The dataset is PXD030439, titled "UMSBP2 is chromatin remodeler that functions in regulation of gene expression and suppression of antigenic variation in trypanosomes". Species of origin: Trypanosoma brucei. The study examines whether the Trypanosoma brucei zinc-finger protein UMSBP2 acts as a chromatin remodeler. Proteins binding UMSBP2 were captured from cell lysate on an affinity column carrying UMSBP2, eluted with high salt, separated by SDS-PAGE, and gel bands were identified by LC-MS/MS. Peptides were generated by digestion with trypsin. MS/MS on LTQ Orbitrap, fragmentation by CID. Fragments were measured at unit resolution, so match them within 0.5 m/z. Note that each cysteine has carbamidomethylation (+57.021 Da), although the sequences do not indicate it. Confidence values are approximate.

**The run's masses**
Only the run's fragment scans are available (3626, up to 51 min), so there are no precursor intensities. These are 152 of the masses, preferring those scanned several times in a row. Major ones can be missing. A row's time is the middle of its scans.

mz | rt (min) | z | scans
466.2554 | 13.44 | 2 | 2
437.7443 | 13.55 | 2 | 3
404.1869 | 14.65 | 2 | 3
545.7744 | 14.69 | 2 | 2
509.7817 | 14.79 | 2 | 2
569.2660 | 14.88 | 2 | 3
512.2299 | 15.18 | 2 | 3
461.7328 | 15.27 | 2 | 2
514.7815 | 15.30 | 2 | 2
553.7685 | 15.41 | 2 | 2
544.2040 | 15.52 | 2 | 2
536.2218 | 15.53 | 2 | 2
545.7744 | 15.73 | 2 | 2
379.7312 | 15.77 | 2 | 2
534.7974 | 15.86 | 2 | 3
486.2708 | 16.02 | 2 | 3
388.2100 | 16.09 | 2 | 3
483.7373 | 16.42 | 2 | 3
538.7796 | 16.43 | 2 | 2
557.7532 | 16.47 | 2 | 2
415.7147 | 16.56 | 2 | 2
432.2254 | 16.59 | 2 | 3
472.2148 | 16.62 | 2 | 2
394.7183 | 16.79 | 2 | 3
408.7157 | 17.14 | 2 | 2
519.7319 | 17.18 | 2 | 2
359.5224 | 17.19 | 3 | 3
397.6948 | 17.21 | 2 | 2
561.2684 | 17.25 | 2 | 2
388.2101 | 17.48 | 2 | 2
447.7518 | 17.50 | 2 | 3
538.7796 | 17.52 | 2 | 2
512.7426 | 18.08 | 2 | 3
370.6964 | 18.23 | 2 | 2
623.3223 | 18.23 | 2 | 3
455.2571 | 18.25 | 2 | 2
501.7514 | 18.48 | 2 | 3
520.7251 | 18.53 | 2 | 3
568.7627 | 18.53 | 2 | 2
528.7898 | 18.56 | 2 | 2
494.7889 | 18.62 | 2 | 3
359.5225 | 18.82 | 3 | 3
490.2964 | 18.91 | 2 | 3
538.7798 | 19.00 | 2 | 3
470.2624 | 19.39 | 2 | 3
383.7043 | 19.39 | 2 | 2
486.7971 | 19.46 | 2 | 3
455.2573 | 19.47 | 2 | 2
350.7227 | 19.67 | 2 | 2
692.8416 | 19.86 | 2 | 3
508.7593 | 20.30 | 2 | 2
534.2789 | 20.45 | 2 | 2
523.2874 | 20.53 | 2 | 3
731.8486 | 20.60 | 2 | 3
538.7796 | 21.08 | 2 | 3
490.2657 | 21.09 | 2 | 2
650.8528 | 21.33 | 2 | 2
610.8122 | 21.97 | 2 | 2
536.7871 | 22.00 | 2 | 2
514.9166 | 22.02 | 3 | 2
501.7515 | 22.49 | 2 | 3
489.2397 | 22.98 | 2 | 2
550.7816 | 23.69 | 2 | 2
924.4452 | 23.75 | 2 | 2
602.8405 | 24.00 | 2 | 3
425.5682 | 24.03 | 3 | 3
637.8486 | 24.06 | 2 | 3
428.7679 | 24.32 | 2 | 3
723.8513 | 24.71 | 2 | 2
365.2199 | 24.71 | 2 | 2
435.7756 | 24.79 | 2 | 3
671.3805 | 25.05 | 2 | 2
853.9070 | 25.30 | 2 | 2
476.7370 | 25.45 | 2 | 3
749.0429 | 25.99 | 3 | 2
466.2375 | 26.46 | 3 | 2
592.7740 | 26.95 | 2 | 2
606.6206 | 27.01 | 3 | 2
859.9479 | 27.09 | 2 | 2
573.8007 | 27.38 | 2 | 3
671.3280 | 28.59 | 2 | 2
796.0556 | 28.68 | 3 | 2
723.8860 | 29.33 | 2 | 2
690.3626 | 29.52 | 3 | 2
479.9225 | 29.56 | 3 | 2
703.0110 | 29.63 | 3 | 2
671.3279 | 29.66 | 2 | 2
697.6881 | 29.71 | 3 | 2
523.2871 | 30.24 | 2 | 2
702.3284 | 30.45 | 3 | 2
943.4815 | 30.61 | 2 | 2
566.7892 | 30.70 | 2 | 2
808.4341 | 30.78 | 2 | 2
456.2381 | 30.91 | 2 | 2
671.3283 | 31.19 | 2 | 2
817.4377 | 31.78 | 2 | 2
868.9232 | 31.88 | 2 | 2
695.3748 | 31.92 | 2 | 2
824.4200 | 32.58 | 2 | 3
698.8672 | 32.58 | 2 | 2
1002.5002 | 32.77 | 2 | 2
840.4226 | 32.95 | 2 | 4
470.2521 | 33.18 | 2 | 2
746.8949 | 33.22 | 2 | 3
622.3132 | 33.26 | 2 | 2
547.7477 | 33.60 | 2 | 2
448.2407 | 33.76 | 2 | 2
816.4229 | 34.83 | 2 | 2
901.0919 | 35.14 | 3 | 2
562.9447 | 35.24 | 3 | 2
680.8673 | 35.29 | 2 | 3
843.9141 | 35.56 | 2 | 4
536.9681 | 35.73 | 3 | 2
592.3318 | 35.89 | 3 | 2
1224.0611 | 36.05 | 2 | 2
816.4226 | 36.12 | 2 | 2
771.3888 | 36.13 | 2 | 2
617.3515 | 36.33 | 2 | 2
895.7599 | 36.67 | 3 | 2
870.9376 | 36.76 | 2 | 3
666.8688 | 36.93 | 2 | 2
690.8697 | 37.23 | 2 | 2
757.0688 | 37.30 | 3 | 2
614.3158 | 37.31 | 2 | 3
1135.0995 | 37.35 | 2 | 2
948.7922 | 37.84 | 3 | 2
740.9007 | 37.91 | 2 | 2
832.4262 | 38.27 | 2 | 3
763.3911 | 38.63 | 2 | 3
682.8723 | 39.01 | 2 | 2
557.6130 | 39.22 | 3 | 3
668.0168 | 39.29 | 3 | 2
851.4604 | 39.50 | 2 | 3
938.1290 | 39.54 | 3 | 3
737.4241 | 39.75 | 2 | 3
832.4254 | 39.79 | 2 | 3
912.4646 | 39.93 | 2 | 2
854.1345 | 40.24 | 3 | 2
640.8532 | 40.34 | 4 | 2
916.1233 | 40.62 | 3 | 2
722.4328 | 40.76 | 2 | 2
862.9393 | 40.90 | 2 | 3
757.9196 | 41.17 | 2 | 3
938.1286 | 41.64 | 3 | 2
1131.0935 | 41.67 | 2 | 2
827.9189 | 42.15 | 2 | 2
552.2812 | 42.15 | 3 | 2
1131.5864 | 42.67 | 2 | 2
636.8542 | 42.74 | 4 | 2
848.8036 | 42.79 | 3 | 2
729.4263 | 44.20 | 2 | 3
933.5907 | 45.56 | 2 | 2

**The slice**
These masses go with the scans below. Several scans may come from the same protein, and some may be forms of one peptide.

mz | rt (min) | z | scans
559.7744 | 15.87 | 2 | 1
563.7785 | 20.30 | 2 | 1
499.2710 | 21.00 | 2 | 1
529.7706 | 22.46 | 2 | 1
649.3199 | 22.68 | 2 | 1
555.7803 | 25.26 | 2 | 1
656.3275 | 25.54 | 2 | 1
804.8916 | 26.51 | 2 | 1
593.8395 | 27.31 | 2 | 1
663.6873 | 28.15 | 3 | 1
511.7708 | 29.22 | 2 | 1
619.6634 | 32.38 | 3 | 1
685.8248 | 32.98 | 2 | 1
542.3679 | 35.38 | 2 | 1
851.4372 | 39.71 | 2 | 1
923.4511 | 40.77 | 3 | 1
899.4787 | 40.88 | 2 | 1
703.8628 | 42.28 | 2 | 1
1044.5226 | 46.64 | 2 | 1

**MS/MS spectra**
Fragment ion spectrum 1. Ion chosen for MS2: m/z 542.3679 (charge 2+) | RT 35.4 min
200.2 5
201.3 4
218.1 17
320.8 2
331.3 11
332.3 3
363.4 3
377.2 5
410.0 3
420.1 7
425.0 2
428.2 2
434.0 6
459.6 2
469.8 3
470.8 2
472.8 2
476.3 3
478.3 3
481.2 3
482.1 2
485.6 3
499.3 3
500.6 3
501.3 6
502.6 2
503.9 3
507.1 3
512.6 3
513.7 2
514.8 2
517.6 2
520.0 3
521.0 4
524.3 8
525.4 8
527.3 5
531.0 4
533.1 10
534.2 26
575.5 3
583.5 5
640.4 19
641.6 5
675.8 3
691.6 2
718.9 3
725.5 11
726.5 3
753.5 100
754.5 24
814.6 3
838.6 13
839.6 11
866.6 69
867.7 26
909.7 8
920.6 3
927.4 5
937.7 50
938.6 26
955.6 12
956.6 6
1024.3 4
Suggested sequence: RISLLGIIAK
Certainty: 0.99
Matched peaks: {"y2-H2O": 200.2, "y2": 218.1, "y3": 331.3, "y5": 501.3, "precursor-H2O++": 533.1, "precursor-NH3++": 534.2, "b5": 583.5, "b6": 640.4, "b6 13C": 641.6, "a7": 725.5, "b7": 753.5, "b7 13C": 754.5, "a8": 838.6, "b8": 866.6, "b8 13C": 867.7, "y9-H2O or a9": 909.7, "b9-NH3": 920.6, "b9": 937.7, "b9 13C": 938.6}

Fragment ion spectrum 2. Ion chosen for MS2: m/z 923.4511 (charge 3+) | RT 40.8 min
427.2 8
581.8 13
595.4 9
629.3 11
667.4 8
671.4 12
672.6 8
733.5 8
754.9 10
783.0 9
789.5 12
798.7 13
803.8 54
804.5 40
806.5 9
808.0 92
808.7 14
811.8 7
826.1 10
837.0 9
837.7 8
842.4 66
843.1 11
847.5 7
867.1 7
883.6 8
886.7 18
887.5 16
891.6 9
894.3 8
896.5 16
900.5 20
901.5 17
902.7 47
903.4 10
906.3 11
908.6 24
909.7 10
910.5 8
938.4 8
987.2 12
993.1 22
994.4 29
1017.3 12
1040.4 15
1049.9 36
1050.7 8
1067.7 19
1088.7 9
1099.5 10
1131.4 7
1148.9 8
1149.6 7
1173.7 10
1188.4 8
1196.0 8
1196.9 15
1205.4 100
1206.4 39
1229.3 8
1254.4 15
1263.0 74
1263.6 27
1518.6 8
Suggested sequence: unknown

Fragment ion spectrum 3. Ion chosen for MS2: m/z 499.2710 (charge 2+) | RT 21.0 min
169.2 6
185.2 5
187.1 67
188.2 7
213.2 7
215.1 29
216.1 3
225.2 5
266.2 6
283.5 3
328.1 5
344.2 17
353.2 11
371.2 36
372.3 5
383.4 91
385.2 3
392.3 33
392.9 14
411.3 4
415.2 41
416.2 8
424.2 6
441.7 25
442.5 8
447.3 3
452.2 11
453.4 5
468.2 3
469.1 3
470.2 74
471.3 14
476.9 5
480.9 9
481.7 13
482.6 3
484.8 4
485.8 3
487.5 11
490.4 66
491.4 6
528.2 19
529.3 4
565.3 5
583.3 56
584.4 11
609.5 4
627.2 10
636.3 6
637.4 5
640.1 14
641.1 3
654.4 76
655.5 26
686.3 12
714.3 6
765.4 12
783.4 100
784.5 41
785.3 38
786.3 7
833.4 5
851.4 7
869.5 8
Suggested sequence: DVEAIVSHK
Certainty: 0.99
Matched peaks: {"a2": 187.1, "b2": 215.1, "y2-H2O": 266.2, "b3": 344.2, "y3-H2O": 353.2, "y3": 371.2, "y3 13C": 372.3, "y7++": 392.3, "b4": 415.2, "b4 13C": 416.2, "y8++": 441.7, "y4-H2O": 452.2, "y4": 470.2, "y4 13C": 471.3, "precursor-H2O++": 490.4, "b5": 528.2, "b5 13C": 529.3, "y5-H2O": 565.3, "y5": 583.3, "y5 13C": 584.4, "b6": 627.2, "y6-H2O": 636.3, "y6": 654.4, "y6 13C": 655.5, "a7": 686.3, "b7": 714.3, "y7-H2O": 765.4, "y7": 783.4, "y7 13C": 784.5, "b8-H2O": 833.4, "b8": 851.4}

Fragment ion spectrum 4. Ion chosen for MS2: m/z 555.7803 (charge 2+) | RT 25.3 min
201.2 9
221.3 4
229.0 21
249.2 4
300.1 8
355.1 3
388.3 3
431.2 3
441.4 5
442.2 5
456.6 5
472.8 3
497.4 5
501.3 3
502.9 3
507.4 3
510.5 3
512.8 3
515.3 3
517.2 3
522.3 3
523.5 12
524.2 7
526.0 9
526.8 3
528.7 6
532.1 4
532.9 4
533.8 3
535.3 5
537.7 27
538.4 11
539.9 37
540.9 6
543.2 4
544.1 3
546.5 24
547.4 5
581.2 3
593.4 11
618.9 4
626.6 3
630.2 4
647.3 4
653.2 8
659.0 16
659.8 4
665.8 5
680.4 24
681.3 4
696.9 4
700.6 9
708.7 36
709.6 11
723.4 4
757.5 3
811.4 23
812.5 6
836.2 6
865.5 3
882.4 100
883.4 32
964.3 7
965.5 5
Suggested sequence: VEAMEYIQK
Certainty: 0.99
Matched peaks: {"a2": 201.2, "b2": 229.0, "b3": 300.1, "y3": 388.3, "b4": 431.2, "precursor-H2O++": 546.5, "y5": 680.4, "y5 13C": 681.3, "b6": 723.4, "y6": 811.4, "y6 13C": 812.5, "b7": 836.2, "y7": 882.4, "y7 13C": 883.4}

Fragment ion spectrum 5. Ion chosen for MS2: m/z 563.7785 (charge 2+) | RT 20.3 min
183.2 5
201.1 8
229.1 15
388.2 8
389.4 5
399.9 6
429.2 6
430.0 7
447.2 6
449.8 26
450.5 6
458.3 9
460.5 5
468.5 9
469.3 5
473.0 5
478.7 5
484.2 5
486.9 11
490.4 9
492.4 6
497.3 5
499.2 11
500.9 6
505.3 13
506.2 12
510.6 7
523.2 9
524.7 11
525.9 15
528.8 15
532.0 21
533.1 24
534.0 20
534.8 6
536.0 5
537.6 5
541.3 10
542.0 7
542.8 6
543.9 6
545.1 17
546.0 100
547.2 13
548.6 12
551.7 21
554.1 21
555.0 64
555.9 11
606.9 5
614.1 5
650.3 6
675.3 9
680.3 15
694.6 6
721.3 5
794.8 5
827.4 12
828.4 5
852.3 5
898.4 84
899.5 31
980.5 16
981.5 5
Relative to scan 4, this peptide measures about 16.00 Da heavier. Recurring here: that scan's b2, y3 and y5. Moved by the same mass: that scan's b4 to 447.2, b7 to 852.3, y6 to 827.4, y7 to 898.4.
Suggested sequence: VEAM[Oxidation]EYIQK
Certainty: 0.99
Matched peaks: {"a2": 201.1, "b2": 229.1, "y3": 388.2, "b4-H2O": 429.2, "b4": 447.2, "y7++": 449.8, "y8-H2O++": 505.3, "precursor-H2O++": 555.0, "y5": 680.3, "b6-H2O": 721.3, "y6": 827.4, "y6 13C": 828.4, "b7": 852.3, "y7": 898.4, "y7 13C": 899.5, "b8": 980.5, "b8 13C": 981.5}

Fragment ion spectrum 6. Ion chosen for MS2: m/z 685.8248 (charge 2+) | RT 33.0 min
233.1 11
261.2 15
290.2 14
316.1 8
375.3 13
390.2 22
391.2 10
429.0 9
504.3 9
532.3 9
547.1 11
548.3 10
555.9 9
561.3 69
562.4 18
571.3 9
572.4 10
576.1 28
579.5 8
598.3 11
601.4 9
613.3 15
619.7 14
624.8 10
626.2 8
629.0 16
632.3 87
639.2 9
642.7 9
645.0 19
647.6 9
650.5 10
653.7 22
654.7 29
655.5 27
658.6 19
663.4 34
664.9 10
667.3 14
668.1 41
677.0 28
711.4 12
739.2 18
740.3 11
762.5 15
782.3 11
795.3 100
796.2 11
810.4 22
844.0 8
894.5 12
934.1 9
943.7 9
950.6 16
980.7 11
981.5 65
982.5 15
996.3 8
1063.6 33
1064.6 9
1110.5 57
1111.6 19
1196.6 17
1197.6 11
Suggested sequence: FLEWYAGEAER
Certainty: 0.99
Matched peaks: {"a2": 233.1, "b2": 261.2, "y3": 375.3, "b3": 390.2, "y4": 504.3, "y9++": 555.9, "y5": 561.3, "y5 13C": 562.4, "y6": 632.3, "precursor-H2O++": 677.0, "a5": 711.4, "y7": 795.3, "y7 13C": 796.2, "b6": 810.4, "y8": 981.5, "y8 13C": 982.5, "y9": 1110.5, "y9 13C": 1111.6, "b10": 1196.6, "b10 13C": 1197.6}

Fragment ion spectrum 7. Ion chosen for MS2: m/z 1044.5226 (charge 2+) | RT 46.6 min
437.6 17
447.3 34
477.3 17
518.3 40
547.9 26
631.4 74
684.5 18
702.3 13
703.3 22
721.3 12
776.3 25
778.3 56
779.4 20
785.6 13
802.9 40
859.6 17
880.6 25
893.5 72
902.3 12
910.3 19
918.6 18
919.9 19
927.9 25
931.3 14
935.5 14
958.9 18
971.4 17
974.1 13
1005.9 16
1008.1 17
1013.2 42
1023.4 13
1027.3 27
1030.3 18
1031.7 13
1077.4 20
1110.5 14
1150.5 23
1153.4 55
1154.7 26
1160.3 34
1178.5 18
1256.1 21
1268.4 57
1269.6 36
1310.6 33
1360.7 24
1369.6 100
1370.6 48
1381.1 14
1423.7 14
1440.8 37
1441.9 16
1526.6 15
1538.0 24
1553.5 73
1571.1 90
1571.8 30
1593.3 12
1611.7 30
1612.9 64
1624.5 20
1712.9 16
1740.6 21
Suggested sequence: YALEGNATDLFDFIASNVK
Certainty: 0.99
Matched peaks: {"y4": 447.3, "b4": 477.3, "y5": 518.3, "y6": 631.4, "b7-NH3": 702.3, "y7": 778.3, "y7 13C": 779.4, "y8": 893.5, "b9": 935.5, "y10": 1153.4, "b11-NH3": 1178.5, "y11": 1268.4, "b12": 1310.6, "y12": 1369.6, "y12 13C": 1370.6, "y13-NH3": 1423.7, "y13": 1440.8, "y13 13C": 1441.9, "y15": 1611.7}

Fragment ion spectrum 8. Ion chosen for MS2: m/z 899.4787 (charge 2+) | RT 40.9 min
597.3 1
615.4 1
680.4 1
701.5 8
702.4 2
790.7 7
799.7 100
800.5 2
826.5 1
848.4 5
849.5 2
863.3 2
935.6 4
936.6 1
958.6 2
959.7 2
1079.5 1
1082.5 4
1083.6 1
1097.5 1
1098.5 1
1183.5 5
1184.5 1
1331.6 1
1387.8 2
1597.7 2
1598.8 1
Suggested sequence: TVPLGFTFSFPVEQTK
Certainty: 0.90
Matched peaks: {"y6": 701.5, "y6 13C": 702.4, "y14++": 799.7, "y7": 848.4, "y7 13C": 849.5, "y8": 935.6, "y8 13C": 936.6, "y9": 1082.5, "y9 13C": 1083.6, "b10": 1097.5, "y10": 1183.5, "y10 13C": 1184.5, "y12": 1387.8}

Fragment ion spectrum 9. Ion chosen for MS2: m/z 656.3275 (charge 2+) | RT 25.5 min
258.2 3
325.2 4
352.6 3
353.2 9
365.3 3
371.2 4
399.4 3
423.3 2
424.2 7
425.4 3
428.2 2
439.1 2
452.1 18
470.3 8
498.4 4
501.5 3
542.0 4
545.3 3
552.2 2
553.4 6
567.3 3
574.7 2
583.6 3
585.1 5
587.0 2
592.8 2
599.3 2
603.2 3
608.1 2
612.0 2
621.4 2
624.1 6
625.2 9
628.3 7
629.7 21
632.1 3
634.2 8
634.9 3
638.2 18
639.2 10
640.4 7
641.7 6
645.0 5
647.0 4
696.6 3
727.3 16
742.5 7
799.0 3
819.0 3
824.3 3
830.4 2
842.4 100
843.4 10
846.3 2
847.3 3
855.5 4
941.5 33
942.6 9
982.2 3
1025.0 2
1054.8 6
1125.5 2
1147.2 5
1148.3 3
Suggested sequence: none found

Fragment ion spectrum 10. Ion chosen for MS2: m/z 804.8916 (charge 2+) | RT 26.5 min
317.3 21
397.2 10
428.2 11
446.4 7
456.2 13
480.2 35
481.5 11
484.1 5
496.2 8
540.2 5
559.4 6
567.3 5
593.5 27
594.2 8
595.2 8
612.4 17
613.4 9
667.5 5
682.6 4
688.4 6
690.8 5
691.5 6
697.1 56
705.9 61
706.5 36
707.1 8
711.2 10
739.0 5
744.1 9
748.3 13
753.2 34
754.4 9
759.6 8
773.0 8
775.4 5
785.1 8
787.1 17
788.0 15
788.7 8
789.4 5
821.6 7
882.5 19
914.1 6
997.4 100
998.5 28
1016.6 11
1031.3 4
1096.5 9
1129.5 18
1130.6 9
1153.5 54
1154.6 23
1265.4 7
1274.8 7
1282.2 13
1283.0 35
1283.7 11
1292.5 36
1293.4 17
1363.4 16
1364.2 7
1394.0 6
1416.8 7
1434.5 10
Suggested sequence: VVQEGVDECLYAAR
Certainty: 0.99
Matched peaks: {"y3": 317.3, "a4": 428.2, "b4": 456.2, "y4": 480.2, "b5-NH3": 496.2, "y5": 593.5, "b6": 612.4, "b6 13C": 613.4, "y12++": 705.9, "y6": 753.2, "y6 13C": 754.4, "y7": 882.5, "y8": 997.4, "y8 13C": 998.5, "b9": 1016.6, "y9": 1096.5, "b10": 1129.5, "b10 13C": 1130.6, "y10": 1153.5, "y10 13C": 1154.6, "y11-NH3": 1265.4, "b11": 1292.5, "b11 13C": 1293.4, "b12": 1363.4, "b12 13C": 1364.2, "b13": 1434.5}

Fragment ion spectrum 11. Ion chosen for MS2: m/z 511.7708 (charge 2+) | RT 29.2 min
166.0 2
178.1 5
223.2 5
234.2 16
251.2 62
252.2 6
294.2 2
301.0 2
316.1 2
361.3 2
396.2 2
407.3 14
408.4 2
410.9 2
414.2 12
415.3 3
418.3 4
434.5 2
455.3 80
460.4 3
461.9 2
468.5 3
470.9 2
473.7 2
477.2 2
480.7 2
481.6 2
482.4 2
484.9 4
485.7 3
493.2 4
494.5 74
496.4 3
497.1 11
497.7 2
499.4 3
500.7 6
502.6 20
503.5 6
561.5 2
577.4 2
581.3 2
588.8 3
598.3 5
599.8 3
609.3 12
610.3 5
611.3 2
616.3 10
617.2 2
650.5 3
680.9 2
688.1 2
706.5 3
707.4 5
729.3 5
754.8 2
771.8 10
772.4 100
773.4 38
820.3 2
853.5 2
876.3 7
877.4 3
Suggested sequence: LHYSDLFK
Certainty: 0.99
Matched peaks: {"a2": 223.2, "b2-NH3": 234.2, "b2": 251.2, "b3-H2O": 396.2, "y3": 407.3, "y3 13C": 408.4, "b3": 414.2, "b3 13C": 415.3, "y7++": 455.3, "precursor-H2O++": 502.6, "b5-H2O": 598.3, "y5": 609.3, "y5 13C": 610.3, "b5": 616.3, "b5 13C": 617.2, "b6": 729.3, "y6": 772.4, "y6 13C": 773.4, "b7": 876.3, "b7 13C": 877.4}

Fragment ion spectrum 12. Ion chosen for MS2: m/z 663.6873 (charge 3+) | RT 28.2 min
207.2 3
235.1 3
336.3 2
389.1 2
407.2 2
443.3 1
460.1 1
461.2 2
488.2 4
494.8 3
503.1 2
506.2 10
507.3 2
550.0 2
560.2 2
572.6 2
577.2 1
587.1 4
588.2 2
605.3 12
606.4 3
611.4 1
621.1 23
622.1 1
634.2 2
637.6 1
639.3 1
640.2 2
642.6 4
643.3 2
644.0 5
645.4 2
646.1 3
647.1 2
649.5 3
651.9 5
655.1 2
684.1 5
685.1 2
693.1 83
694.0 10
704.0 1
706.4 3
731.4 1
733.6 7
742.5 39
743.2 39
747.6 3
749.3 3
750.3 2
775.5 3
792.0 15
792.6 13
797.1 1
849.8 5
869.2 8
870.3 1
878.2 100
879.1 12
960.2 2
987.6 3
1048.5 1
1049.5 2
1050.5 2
Suggested sequence: AYGDVVGSPRPDVSTTVLR
Certainty: 0.99
Matched peaks: {"a2": 207.2, "b2": 235.1, "b4": 407.2, "b5": 506.2, "b5 13C": 507.3, "b6": 605.3, "b6 13C": 606.4, "y11++": 621.1, "y18+++": 640.2, "y13++": 693.1, "y14++": 742.5, "b8": 749.3, "b8 13C": 750.3, "y7": 775.5, "y15++": 792.0, "y16++": 849.8, "y17-H2O++": 869.2, "y17++": 878.2, "y9": 987.6}

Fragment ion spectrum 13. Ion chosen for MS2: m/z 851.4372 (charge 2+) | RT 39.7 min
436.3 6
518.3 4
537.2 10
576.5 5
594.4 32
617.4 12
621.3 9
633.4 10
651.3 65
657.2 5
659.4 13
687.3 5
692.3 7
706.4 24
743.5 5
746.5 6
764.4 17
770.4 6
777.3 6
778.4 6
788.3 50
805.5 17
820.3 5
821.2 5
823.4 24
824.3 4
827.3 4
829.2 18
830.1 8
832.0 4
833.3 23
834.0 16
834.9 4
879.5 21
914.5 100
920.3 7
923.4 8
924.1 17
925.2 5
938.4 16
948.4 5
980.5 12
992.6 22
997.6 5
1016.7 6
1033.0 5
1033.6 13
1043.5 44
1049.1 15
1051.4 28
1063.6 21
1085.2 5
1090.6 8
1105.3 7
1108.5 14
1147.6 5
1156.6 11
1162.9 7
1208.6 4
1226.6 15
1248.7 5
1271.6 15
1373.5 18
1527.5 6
Suggested sequence: ATGVFYALDLGGTNFR
Certainty: 0.99
Matched peaks: {"y3": 436.3, "y4": 537.2, "y5": 594.4, "b6-H2O": 621.3, "y6-H2O": 633.4, "y6": 651.3, "y12++": 687.3, "b7-H2O": 692.3, "y7-H2O": 746.5, "y7": 764.4, "b8-H2O": 805.5, "b8": 823.4, "b8 13C": 824.3, "y8": 879.5, "b9-H2O": 920.3, "b9": 938.4, "y9": 992.6, "b10-H2O": 1033.6, "b10": 1051.4, "y10": 1063.6, "b11-H2O": 1090.6, "b11": 1108.5, "b12-H2O": 1147.6, "y11-H2O": 1208.6, "y11": 1226.6, "b13-H2O": 1248.7, "y12": 1373.5}

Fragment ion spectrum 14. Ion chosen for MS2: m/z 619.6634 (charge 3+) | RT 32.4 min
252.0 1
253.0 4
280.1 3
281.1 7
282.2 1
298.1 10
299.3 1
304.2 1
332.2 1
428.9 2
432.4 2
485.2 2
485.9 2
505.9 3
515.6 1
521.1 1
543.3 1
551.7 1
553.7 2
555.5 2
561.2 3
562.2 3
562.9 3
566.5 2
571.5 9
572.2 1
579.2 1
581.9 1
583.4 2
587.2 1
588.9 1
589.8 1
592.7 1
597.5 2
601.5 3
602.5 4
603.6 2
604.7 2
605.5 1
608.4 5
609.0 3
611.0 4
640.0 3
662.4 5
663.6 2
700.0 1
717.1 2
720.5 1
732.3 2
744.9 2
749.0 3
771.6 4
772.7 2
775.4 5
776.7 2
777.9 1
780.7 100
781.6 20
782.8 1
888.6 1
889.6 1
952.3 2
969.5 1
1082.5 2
Suggested sequence: CHPAIYNLLLTEKER
Certainty: 0.99
Matched peaks: {"b2-H2O": 280.1, "b2": 298.1, "y3": 432.4, "b8++": 485.2, "y5": 662.4, "y5 13C": 663.6, "y13-H2O++": 771.6, "y6": 775.4, "y13++": 780.7, "b9": 1082.5}

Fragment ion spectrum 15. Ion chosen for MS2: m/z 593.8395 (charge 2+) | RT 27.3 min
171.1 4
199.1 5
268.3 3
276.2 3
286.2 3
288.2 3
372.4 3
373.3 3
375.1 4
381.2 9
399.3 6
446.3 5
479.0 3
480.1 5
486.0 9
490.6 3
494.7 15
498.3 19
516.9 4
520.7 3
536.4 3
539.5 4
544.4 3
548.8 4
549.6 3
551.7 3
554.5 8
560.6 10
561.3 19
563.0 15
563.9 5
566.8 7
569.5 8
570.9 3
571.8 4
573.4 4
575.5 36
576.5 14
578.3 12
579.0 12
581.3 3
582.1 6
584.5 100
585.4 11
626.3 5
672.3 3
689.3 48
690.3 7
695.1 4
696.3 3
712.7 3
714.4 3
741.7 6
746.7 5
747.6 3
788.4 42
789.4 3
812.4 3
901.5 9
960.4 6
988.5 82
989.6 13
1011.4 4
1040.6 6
Suggested sequence: VVSLVQDAVEK
Certainty: 0.99
Matched peaks: {"a2": 171.1, "b2": 199.1, "b3-H2O": 268.3, "y2": 276.2, "b3": 286.2, "y3": 375.1, "b4-H2O": 381.2, "b4": 399.3, "y4": 446.3, "y9-H2O++": 486.0, "y9++": 494.7, "b5": 498.3, "y5": 561.3, "precursor-H2O++": 584.5, "y6-NH3": 672.3, "y6": 689.3, "y6 13C": 690.3, "y7": 788.4, "y7 13C": 789.4, "b8": 812.4, "y8": 901.5, "y9": 988.5, "y9 13C": 989.6, "b10": 1040.6}

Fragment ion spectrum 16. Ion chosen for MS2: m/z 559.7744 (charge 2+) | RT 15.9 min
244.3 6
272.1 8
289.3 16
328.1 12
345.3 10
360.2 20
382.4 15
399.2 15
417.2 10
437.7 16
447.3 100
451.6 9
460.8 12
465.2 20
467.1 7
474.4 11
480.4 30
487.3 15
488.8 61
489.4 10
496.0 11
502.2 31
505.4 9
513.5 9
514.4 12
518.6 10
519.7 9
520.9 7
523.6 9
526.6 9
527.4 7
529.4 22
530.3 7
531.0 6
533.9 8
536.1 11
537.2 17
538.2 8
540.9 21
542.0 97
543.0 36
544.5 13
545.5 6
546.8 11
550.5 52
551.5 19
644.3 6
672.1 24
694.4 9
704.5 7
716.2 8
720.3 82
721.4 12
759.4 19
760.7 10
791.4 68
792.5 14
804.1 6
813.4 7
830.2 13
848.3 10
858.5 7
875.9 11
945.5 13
Suggested sequence: AAGQACISANR
Certainty: 0.99
Matched peaks: {"y2-NH3": 272.1, "y2": 289.3, "b4": 328.1, "y3": 360.2, "b5": 399.2, "y4": 447.3, "y9++": 488.8, "precursor-H2O++": 550.5, "a7": 644.3, "y6": 720.3, "y6 13C": 721.4, "b8": 759.4, "y7": 791.4, "y7 13C": 792.5, "b9-NH3": 813.4}

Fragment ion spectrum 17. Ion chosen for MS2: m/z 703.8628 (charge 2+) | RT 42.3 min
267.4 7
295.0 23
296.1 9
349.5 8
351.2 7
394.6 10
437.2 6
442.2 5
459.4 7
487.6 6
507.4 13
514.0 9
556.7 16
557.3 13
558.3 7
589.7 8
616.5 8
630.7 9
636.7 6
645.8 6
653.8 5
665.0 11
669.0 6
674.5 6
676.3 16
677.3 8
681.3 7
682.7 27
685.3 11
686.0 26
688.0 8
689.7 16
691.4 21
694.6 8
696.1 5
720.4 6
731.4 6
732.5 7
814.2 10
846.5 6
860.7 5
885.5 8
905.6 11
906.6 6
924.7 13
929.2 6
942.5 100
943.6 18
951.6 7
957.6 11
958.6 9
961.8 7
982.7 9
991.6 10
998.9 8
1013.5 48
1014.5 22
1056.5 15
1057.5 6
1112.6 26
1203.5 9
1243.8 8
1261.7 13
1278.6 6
Suggested sequence: none found

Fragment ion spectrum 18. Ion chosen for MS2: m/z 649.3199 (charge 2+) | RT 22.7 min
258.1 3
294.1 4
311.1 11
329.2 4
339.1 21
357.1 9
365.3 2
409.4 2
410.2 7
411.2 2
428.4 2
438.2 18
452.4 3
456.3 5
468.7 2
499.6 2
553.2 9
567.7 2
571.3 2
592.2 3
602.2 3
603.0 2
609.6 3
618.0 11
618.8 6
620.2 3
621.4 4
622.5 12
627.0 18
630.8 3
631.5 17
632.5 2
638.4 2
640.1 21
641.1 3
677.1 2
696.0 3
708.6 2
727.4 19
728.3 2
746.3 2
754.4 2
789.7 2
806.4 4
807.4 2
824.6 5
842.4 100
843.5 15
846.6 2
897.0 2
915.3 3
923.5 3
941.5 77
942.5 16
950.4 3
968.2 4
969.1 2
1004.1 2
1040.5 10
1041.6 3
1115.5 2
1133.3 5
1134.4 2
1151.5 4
Suggested sequence: EGAVVDSSTSAFK
Certainty: 0.99
Matched peaks: {"b3": 258.1, "y2": 294.1, "a4": 329.2, "b4-H2O": 339.1, "b4": 357.1, "b5-H2O": 438.2, "b5": 456.3, "y5": 553.2, "b6": 571.3, "y7": 727.4, "y7 13C": 728.3, "y8": 842.4, "y8 13C": 843.5, "y9-H2O": 923.5, "y9": 941.5, "y9 13C": 942.5, "y10": 1040.5, "y10 13C": 1041.6}

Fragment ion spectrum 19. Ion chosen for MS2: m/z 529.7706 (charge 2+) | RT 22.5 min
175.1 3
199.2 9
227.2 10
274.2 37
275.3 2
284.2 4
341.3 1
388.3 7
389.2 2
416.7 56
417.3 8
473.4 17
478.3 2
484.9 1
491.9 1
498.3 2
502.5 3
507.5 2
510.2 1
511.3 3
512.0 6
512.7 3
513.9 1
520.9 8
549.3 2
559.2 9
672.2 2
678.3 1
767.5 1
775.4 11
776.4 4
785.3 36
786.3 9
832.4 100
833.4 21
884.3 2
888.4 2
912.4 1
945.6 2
Suggested sequence: ILGPECDVR
Certainty: 0.99
Matched peaks: {"y1": 175.1, "a2": 199.2, "b2": 227.2, "y2": 274.2, "b3": 284.2, "y6++": 388.3, "y7++": 416.7, "y8++": 473.4, "precursor-H2O++": 520.9, "y4": 549.3, "y6": 775.4, "y6 13C": 776.4, "b7": 785.3, "b7 13C": 786.3, "y7": 832.4, "y7 13C": 833.4}

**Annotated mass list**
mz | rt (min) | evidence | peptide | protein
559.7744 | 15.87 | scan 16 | AAGQACISANR | Aldehyde dehydrogenase, putative (Q38AY7)
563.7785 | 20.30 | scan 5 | VEAM[Oxidation]EYIQK | Tb06.30P15.360
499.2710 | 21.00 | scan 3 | DVEAIVSHK | Tb06.30P15.360
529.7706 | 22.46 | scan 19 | ILGPECDVR | Phosphotransferase (Q38C41)
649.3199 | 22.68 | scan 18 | EGAVVDSSTSAFK | Phosphotransferase (Q38C41)
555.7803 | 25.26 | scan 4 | VEAMEYIQK | Tb06.30P15.360
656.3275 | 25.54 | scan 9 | unknown | -
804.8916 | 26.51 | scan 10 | VVQEGVDECLYAAR | Aldehyde dehydrogenase, putative (Q38AY7)
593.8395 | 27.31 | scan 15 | VVSLVQDAVEK | Aldehyde dehydrogenase, putative (Q38AY7)
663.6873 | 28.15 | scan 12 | AYGDVVGSPRPDVSTTVLR | Aldehyde dehydrogenase, putative (Q38AY7)
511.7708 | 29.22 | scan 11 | LHYSDLFK | Tb06.30P15.360
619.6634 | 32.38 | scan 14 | CHPAIYNLLLTEKER | Tb06.30P15.360
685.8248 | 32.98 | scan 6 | FLEWYAGEAER | Aldehyde dehydrogenase, putative (Q38AY7)
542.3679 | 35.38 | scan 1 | RISLLGIIAK | Tb06.30P15.360
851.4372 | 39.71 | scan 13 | ATGVFYALDLGGTNFR | Phosphotransferase (Q38C41)
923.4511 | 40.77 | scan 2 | unknown | -
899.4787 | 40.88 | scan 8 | TVPLGFTFSFPVEQTK | Phosphotransferase (Q38C41)
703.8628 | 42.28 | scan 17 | unknown | -
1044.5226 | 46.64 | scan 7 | YALEGNATDLFDFIASNVK | Phosphotransferase (Q38C41)

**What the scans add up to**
- Scans 1, 3, 4, 5, 11 and 14: 5 peptides of Uncharacterized protein (Tb06.30P15.360, Q586H9). These scans cover residues 311-319, 349-363, 367-376, 419-427 and 430-437 of its 454 residues.
- Scans 6, 10, 12, 15 and 16: 5 peptides of Aldehyde dehydrogenase, putative (Tb10.70.0630, Q38AY7). These scans cover residues 180-223, 363-373 and 419-429 of its 563 residues.
- Scans 7, 8, 13, 18 and 19: 5 peptides of Phosphotransferase (Tb10.70.5800, Q38C41). These scans cover residues 82-97, 105-117, 121-139, 153-168 and 440-448 of its 471 residues.